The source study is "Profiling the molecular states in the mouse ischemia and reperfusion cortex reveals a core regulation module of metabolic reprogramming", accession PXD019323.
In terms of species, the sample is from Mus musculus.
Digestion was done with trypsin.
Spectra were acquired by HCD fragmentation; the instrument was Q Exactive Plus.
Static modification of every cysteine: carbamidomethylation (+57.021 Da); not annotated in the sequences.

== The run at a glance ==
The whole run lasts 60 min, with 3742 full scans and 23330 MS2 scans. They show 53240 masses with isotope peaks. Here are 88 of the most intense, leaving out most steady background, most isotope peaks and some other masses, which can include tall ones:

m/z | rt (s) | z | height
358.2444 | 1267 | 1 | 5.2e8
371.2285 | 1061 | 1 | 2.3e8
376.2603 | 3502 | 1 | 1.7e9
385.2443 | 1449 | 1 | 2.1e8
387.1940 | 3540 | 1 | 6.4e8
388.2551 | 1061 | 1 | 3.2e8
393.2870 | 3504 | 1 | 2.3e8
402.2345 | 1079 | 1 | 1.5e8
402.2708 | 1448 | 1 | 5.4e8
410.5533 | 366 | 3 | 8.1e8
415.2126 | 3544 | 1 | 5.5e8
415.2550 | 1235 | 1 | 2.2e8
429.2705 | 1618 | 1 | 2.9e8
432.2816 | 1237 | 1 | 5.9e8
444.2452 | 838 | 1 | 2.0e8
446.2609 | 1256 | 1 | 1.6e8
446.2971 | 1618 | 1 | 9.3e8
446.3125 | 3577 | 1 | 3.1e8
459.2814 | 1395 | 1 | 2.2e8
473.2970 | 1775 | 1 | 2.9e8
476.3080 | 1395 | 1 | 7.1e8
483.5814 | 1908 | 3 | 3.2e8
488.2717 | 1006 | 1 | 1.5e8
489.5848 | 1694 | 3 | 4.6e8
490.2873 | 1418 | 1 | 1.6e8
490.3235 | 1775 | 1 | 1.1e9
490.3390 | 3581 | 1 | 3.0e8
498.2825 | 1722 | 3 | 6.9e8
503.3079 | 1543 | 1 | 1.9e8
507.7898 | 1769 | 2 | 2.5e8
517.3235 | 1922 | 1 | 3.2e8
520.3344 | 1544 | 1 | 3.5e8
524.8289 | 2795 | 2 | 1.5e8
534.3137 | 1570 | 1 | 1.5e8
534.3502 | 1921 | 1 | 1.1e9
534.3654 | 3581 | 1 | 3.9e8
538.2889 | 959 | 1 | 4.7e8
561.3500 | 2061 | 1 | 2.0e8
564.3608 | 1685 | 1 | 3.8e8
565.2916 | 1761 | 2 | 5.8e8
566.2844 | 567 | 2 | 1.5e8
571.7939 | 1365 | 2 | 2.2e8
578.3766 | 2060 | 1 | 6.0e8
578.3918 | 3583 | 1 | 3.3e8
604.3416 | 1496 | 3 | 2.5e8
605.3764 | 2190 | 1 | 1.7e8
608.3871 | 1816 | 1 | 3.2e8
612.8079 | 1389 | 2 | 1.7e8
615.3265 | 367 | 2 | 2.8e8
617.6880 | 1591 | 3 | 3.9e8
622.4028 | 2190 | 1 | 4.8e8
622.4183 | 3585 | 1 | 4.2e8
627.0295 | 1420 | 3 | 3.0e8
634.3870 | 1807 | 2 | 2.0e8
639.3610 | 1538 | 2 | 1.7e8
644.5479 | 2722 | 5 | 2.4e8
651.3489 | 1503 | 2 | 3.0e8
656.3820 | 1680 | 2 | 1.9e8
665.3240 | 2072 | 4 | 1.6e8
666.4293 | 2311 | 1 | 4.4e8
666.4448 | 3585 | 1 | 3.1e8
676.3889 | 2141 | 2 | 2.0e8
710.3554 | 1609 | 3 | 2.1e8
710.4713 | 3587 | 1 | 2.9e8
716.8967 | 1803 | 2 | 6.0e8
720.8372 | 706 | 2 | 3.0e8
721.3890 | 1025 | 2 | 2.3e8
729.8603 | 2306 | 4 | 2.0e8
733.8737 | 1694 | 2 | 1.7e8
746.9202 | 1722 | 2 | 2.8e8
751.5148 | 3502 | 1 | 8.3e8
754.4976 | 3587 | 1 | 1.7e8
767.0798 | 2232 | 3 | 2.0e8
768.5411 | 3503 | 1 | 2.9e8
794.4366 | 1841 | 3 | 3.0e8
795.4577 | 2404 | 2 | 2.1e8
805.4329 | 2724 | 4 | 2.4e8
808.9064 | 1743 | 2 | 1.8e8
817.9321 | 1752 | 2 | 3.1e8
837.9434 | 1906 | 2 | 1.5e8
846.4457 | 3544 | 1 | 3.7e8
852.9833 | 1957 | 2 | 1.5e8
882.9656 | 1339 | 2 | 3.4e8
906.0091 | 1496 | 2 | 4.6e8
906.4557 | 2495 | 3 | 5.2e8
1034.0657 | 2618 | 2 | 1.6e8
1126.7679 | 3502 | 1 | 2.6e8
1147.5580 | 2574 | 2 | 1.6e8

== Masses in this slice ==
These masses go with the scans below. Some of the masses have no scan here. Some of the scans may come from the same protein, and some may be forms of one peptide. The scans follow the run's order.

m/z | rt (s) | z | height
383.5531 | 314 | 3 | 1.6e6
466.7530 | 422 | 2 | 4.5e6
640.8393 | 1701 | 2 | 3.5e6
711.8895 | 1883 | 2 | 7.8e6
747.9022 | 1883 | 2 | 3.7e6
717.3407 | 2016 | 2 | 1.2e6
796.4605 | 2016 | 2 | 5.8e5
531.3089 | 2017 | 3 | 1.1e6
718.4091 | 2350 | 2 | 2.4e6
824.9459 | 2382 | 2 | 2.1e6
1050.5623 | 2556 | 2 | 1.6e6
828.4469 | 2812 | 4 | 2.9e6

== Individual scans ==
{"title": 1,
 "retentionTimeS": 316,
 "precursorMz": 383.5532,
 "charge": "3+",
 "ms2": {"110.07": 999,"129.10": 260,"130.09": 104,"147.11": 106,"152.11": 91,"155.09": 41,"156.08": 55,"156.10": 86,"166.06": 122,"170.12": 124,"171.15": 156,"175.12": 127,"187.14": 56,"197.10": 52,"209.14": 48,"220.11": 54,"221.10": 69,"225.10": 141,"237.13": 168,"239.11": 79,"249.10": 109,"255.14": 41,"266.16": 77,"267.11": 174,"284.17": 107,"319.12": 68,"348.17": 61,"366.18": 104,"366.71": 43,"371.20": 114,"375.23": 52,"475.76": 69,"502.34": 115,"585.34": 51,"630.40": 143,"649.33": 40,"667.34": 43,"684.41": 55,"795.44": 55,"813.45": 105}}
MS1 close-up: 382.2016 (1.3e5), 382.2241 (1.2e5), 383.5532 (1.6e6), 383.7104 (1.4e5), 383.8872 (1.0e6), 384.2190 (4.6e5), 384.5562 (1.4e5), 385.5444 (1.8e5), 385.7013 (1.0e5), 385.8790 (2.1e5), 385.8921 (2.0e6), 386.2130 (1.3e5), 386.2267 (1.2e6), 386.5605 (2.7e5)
Top candidate: VVHEVK[hydroxyisobutyryl]SHK, probability 90%
Protein: Protein kinase C gamma type (Prkcg, P63318)
Explained peaks: imm. H at 110.07 | y1-H2O at 129.10 | int. HE at 267.11 | int. VH at 237.13 | a2 at 171.15 | int. SH at 225.10 | y3 at 371.20 | int. HE-H2O at 249.10 | y2 at 284.17 | y1 at 147.11 | y6 at 813.45 | y1-NH3 at 130.09 | int. VHE at 366.18 | int. HE-CO at 239.11 | y2-H2O at 266.16 | y7++ at 475.76 | int. VHE-H2O at 348.17 | y6-H2O at 795.44 | y5 at 684.41 | int. SH-CO at 197.10 | y4 at 585.34 | int. VH-CO at 209.14

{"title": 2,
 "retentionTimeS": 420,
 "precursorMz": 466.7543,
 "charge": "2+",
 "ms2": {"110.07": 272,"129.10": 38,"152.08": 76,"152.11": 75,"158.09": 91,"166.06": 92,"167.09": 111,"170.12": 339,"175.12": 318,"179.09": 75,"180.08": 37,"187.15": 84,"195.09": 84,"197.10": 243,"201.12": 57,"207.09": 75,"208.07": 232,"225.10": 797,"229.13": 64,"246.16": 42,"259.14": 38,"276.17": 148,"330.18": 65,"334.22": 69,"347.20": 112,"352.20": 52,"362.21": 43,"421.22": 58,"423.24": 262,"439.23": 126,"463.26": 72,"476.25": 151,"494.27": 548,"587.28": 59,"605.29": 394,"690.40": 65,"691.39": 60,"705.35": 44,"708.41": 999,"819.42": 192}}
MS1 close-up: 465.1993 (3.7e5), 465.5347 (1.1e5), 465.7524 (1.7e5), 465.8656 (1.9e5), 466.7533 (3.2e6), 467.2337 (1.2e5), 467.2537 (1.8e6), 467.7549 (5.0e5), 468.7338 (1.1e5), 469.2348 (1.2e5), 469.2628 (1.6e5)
Top candidate: SHK[hydroxyisobutyryl]FTAR, probability 90%
Protein: Protein kinase C gamma type (Prkcg, P63318)
Explained peaks: y5 at 708.41 | b2 at 225.10 | y4 at 494.27 | y1 at 175.12 | imm. H at 110.07 | y6++ at 423.24 | a2 at 197.10 | b3 at 439.23 | y3 at 347.20 | y1-NH3 at 158.09 | b2-H2O at 207.09 | int. K[hydroxyisobutyryl]FT at 463.26 | y5-H2O at 690.40 | y3-NH3 at 330.18 | y2-NH3 at 229.13 | y5-NH3 at 691.39 | b3-H2O at 421.22 | int. HK[hydroxyisobutyryl] at 352.20 | int. K[hydroxyisobutyryl]F at 362.21 | y2 at 246.16

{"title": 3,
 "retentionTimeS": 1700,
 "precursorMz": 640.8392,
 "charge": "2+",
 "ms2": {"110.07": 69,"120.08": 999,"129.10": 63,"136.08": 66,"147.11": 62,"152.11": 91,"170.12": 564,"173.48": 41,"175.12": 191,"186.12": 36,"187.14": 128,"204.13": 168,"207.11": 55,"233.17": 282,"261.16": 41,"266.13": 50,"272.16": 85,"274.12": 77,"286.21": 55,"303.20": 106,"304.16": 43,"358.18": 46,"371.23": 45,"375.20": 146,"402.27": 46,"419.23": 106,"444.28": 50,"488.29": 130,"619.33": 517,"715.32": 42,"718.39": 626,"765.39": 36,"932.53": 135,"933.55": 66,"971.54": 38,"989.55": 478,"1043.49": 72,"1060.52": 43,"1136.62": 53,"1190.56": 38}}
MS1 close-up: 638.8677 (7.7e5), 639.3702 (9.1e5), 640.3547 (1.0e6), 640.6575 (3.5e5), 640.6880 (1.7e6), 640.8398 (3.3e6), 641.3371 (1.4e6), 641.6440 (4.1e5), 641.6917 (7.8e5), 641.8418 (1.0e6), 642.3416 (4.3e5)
Top candidate: GSFGK[hydroxyisobutyryl]VMLAER, probability 90%
Protein: Protein kinase C gamma type (Prkcg, P63318)
Explained peaks: imm. F at 120.08 | y6 at 718.39 | y5 at 619.33 | y8 at 989.55 | y1 at 175.12 | y3 at 375.20 | y7 at 932.53 | y4 at 488.29 | int. FGK[hydroxyisobutyryl] at 419.23 | int. GK[hydroxyisobutyryl] at 272.16 | b3-H2O at 274.12 | y9 at 1136.62 | y3-NH3 at 358.18 | int. GK[hydroxyisobutyryl]V at 371.23 | y2 at 304.16 | y8-H2O at 971.54

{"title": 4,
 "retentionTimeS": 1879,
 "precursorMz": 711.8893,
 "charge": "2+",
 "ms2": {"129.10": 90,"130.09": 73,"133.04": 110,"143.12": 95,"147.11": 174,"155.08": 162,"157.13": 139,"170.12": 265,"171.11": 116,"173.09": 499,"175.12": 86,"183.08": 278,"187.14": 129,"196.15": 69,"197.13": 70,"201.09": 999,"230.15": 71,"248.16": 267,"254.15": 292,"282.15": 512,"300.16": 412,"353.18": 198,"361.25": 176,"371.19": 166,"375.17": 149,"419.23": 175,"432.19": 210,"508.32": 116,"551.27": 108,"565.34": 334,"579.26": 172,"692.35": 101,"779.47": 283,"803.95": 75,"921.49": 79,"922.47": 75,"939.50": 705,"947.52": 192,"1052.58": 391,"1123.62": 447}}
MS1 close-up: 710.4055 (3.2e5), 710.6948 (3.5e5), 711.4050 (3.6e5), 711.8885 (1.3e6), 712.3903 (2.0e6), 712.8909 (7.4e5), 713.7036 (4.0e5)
Top candidate: EAVAICK[hydroxyisobutyryl]GFLTK, probability 90%
Protein: Protein kinase C gamma type (Prkcg, P63318)
Explained peaks: b2 at 201.09 | y7 at 939.50 | b3-H2O at 282.15 | a2 at 173.09 | y9 at 1123.62 | b3 at 300.16 | y8 at 1052.58 | y5 at 565.34 | y6 at 779.47 | b2-H2O at 183.08 | y2 at 248.16 | int. CK[hydroxyisobutyryl]G at 432.19 | b4-H2O at 353.18 | y3 at 361.25 | int. K[hydroxyisobutyryl]GF at 419.23 | y1 at 147.11 | int. CK[hydroxyisobutyryl]GF at 579.26 | b4 at 371.19 | int. CK[hydroxyisobutyryl] at 375.17 | int. AV at 171.11 | y4 at 508.32 | imm. C(cam) at 133.04 | int. AV-CO at 143.12 | y1-H2O at 129.10 | y7-H2O at 921.49 | y7-NH3 at 922.47 | y1-NH3 at 130.09 | y2-H2O at 230.15

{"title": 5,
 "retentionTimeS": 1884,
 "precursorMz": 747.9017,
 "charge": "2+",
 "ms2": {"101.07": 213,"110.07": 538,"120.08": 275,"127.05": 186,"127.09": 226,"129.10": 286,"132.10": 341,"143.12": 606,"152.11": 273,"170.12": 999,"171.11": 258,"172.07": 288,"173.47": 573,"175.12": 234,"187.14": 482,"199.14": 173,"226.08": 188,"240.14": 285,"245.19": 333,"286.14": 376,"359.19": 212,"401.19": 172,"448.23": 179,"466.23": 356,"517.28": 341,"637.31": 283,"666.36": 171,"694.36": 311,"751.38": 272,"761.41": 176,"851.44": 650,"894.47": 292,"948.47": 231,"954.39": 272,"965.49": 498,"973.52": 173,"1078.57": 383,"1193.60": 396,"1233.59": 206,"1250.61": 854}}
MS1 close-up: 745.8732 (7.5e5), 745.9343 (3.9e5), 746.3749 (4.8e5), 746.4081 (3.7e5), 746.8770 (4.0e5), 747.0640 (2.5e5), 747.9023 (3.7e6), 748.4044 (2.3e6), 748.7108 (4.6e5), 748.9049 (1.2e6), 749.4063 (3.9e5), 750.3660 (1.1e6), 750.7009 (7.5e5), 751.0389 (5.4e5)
Top candidate: GNQTVHK[hydroxyisobutyryl]NLDGLL, probability 90%
Protein: Glutaminase kidney isoform, mitochondrial (Gls, D3Z7P3)
Explained peaks: b11 at 1250.61 | b7 at 851.44 | imm. H at 110.07 | b8 at 965.49 | b10 at 1193.60 | b9 at 1078.57 | int. LDG at 286.14 | y1 at 132.10 | y2 at 245.19 | b2 at 172.07 | b6 at 637.31 | b8-NH3 at 948.47 | imm. Q at 101.07 | b11-NH3 at 1233.59 | b4 at 401.19

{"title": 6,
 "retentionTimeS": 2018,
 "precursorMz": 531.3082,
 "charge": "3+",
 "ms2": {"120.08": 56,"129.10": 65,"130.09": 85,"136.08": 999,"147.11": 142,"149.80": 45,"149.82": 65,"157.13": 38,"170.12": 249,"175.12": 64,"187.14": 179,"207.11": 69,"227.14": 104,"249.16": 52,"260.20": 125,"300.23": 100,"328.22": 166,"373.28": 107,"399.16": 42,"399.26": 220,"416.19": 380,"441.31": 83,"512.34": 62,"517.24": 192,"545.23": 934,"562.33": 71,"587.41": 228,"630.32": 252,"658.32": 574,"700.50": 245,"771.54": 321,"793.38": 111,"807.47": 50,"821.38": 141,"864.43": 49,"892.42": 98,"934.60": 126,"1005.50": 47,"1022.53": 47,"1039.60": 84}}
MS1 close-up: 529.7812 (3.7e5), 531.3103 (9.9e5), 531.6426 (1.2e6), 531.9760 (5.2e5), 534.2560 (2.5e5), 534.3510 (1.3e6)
Top candidate: RGSDELYAIK[hydroxyisobutyryl]ILK, probability 90%
Protein: Protein kinase C gamma type (Prkcg, P63318)
Explained peaks: imm. Y at 136.08 | b5 at 545.23 | b6 at 658.32 | b4 at 416.19 | y6 at 771.54 | a6 at 630.32 | y5 at 700.50 | y4 at 587.41 | int. AIK[hydroxyisobutyryl] at 399.26 | a5 at 517.24 | y3++ at 187.14 | int. IK[hydroxyisobutyryl] at 328.22 | y1 at 147.11 | b7 at 821.38 | y7 at 934.60 | y2 at 260.20 | a7 at 793.38 | y3 at 373.28 | int. IK[hydroxyisobutyryl]-CO at 300.23 | b8 at 892.42 | y1-NH3 at 130.09 | int. IK[hydroxyisobutyryl]I at 441.31 | int. YAIK[hydroxyisobutyryl] at 562.33 | y1-H2O at 129.10 | int. AIK[hydroxyisobutyryl]I at 512.34 | a8 at 864.43 | b9 at 1005.50 | b4-NH3 at 399.16

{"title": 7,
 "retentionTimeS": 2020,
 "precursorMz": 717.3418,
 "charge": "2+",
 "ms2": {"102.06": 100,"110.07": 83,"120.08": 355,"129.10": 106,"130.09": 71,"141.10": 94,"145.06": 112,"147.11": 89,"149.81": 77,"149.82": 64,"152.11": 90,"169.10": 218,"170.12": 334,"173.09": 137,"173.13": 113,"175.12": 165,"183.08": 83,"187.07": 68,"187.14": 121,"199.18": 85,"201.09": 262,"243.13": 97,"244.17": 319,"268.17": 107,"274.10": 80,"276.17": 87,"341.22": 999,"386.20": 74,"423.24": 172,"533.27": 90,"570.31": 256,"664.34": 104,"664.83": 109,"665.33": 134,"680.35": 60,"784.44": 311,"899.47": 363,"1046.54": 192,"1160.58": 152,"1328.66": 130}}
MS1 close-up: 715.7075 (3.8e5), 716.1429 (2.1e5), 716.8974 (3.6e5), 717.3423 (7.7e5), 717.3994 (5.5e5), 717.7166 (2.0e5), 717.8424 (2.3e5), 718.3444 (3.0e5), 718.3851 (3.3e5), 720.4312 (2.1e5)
Top candidate: SGENFDK[hydroxyisobutyryl]FFTR, probability 90%
Protein: Protein kinase C gamma type (Prkcg, P63318)
Explained peaks: y6 at 899.47 | imm. F at 120.08 | y5 at 784.44 | y4 at 570.31 | y7 at 1046.54 | y3 at 423.24 | y1 at 175.12 | y8 at 1160.58 | b2 at 145.06 | imm. E at 102.06 | y2 at 276.17 | b3 at 274.10

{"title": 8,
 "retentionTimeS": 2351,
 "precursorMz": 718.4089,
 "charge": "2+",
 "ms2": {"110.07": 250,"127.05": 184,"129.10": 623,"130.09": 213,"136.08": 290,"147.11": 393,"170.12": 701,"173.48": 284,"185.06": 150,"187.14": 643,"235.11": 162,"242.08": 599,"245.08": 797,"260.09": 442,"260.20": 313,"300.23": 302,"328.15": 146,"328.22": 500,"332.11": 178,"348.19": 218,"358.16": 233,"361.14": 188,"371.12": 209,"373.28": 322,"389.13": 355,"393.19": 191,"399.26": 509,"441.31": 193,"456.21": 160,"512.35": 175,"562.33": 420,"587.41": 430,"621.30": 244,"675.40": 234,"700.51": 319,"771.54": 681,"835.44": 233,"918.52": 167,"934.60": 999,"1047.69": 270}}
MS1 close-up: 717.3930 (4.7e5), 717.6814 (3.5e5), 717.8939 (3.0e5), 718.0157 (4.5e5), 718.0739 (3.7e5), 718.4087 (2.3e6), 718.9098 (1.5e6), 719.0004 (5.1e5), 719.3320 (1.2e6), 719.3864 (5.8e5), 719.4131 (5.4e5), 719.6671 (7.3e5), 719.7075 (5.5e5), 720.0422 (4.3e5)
Against scan 6, this peptide measures about 156.10 Da lighter. Recurring here: that scan's y1, y2, y3, y4, y5, y6 and y7. Shifted by that mass: scan 6's b4 to 260.09 (b3 here), b5 to 389.13 (b4 here).
Top candidate: GSDELYAIK[hydroxyisobutyryl]ILK, probability 90%
Protein: Protein kinase C gamma type (Prkcg, P63318)
Explained peaks: y7 at 934.60 | int. DE at 245.08 | y6 at 771.54 | y1-H2O at 129.10 | b3-H2O at 242.08 | int. AIK[hydroxyisobutyryl] at 399.26 | int. IK[hydroxyisobutyryl] at 328.22 | b3 at 260.09 | y4 at 587.41 | int. YAIK[hydroxyisobutyryl] at 562.33 | y1 at 147.11 | b4 at 389.13 | y3 at 373.28 | y5 at 700.51 | y2 at 260.20 | int. IK[hydroxyisobutyryl]-CO at 300.23 | imm. Y at 136.08 | y8 at 1047.69 | int. DEL at 358.16 | int. LYA at 348.19 | y1-NH3 at 130.09 | b4-H2O at 371.12 | int. IK[hydroxyisobutyryl]I at 441.31 | a4 at 361.14 | b2-H2O at 127.05 | int. SDE at 332.11 | int. AIK[hydroxyisobutyryl]I at 512.35 | int. YA at 235.11

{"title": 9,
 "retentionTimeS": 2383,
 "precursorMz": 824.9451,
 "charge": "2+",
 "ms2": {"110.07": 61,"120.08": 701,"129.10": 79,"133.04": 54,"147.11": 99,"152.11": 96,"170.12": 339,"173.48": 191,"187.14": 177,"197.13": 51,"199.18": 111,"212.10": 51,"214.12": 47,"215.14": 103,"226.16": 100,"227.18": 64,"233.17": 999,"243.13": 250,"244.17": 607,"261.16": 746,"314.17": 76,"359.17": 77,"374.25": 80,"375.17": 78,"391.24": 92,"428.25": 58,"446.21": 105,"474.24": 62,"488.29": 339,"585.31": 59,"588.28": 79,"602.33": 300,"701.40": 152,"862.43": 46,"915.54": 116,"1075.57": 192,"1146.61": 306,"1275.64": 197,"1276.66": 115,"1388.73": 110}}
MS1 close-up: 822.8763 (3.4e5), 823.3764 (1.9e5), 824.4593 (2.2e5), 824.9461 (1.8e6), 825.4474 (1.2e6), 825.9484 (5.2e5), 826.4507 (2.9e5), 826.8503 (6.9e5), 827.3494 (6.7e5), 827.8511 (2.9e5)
Top candidate: FLLEACK[hydroxyisobutyryl]VNPFPK, probability 90%
Protein: Glutaminase kidney isoform, mitochondrial (Gls, D3Z7P3)
Explained peaks: a2 at 233.17 | b2 at 261.16 | imm. F at 120.08 | y2 at 244.17 | y4 at 488.29 | y9 at 1146.61 | y5 at 602.33 | int. LE at 243.13 | y10 at 1275.64 | y8 at 1075.57 | y6 at 701.40 | y7 at 915.54 | int. LL-CO at 199.18 | y11 at 1388.73 | int. ACK[hydroxyisobutyryl] at 446.21 | int. LE-CO at 215.14 | y2-H2O at 226.16 | y1 at 147.11 | y3 at 391.24 | b3 at 374.25 | int. CK[hydroxyisobutyryl]VN at 588.28 | y1-H2O at 129.10 | int. CK[hydroxyisobutyryl] at 375.17 | int. NPF at 359.17 | int. LEA at 314.17 | int. LL at 227.18 | int. CK[hydroxyisobutyryl]V at 474.24 | y5-NH3 at 585.31 | int. K[hydroxyisobutyryl]VN at 428.25 | imm. C(cam) at 133.04 | int. NP at 212.10 | int. VN at 214.12

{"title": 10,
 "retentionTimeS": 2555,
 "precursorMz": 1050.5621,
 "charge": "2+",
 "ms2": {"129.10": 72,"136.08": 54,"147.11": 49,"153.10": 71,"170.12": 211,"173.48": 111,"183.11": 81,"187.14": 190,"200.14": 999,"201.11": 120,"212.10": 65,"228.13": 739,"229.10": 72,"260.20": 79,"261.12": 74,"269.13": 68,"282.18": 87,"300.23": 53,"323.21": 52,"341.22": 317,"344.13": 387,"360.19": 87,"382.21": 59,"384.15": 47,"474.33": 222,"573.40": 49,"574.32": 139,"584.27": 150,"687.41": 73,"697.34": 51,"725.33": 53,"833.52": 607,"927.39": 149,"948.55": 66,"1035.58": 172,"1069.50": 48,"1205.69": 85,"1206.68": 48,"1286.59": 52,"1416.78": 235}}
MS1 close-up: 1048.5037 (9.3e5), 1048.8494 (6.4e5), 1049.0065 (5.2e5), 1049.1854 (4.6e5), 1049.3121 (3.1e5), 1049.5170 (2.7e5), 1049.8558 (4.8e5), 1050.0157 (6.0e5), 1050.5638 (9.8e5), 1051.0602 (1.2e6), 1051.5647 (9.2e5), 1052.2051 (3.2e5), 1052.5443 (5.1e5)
Top candidate: NLIPMDPNGLSDPYVK[hydroxyisobutyryl]LK, probability 90%
Protein: Protein kinase C gamma type (Prkcg, P63318) (or a close relative)
Explained peaks: a2 at 200.14 | b2 at 228.13 | y6 at 833.52 | int. PMD at 344.13 | b3 at 341.22 | y12 at 1416.78 | y3 at 474.33 | y8 at 1035.58 | int. PNGLSD at 584.27 | int. PYVK[hydroxyisobutyryl] at 574.32 | int. PM-CO at 201.11 | int. PYV at 360.19 | y10 at 1205.69 | y2 at 260.20 | int. PY at 261.12 | int. PYVK[hydroxyisobutyryl]L at 687.41 | y1-H2O at 129.10 | int. PM at 229.10 | int. PNG at 269.13 | y7 at 948.55 | int. PN at 212.10 | int. PNGL at 382.21 | imm. Y at 136.08 | b3-H2O at 323.21 | y4 at 573.40 | y1 at 147.11 | int. DPNG at 384.15

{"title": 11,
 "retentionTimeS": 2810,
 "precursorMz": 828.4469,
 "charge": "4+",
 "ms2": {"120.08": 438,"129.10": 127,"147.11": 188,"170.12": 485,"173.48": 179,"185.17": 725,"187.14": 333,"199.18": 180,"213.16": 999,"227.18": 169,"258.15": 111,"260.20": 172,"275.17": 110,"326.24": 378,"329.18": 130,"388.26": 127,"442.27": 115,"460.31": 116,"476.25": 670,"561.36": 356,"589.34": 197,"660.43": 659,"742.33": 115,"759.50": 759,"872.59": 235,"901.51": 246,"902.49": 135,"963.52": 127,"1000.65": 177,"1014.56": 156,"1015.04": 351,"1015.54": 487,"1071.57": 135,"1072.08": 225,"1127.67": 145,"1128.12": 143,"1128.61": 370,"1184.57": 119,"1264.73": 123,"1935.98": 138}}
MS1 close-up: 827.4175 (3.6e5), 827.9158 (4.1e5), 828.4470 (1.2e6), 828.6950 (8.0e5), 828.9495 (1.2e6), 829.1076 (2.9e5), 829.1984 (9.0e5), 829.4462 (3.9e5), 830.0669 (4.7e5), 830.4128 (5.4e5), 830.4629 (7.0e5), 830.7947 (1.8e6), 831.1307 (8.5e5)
Top candidate: FNK[hydroxyisobutyryl]LFLNEDDKPHNPMVNAGAIVVTSLIK, probability 40% / something unlisted, probability 60%
Protein: Glutaminase kidney isoform, mitochondrial (Gls, D3Z7P3), if the peptide is right
Explained peaks: int. IV at 213.16 | y7 at 759.50 | int. IV-CO at 185.17 | b3 at 476.25 | y6 at 660.43 | imm. F at 120.08 | y5 at 561.36 | y3++ at 187.14 | y8 at 872.59 | b4 at 589.34 | y1 at 147.11 | int. LI-CO at 199.18 | y10 at 1000.65 | y2 at 260.20 | int. LI at 227.18 | int. NK[hydroxyisobutyryl] at 329.18 | b7 at 963.52 | y1-H2O at 129.10 | b20++ at 1184.57 | y4 at 460.31 | int. NK[hydroxyisobutyryl]L at 442.27

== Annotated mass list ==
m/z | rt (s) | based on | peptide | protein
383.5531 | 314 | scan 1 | VVHEVK[hydroxyisobutyryl]SHK | Prkcg
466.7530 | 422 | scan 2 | SHK[hydroxyisobutyryl]FTAR | Prkcg
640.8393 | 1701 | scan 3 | GSFGK[hydroxyisobutyryl]VMLAER | Prkcg
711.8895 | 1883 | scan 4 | EAVAICK[hydroxyisobutyryl]GFLTK | Prkcg
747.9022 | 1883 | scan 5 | GNQTVHK[hydroxyisobutyryl]NLDGLL | Gls
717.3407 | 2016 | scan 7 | SGENFDK[hydroxyisobutyryl]FFTR | Prkcg
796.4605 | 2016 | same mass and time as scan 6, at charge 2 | RGSDELYAIK[hydroxyisobutyryl]ILK | Prkcg
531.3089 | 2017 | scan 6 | RGSDELYAIK[hydroxyisobutyryl]ILK | Prkcg
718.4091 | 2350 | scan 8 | GSDELYAIK[hydroxyisobutyryl]ILK | Prkcg
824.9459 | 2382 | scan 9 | FLLEACK[hydroxyisobutyryl]VNPFPK | Gls
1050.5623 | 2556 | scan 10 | NLIPMDPNGLSDPYVK[hydroxyisobutyryl]LK | Prkcg (or a close relative)
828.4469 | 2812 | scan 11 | FNK[hydroxyisobutyryl]LFLNEDDKPHNPMVNAGAIVVTSLIK (only a guess) | Gls, if the peptide is right

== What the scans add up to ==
- Scans 1, 2, 3, 4, 6, 7, 8 and 10: 8 peptides of Protein kinase C gamma type (Prkcg, P63318). These scans cover residues 29-41, 182-199, 360-383, 581-592 and 639-649 of its 697 residues. 1 of the peptides could also come from a close relative.
- Scans 5 and 9: 2 peptides of Glutaminase kidney isoform, mitochondrial (Gls, D3Z7P3). These scans cover residues 609-621 and 662-674 of its 674 residues. Scan 11 may belong here too.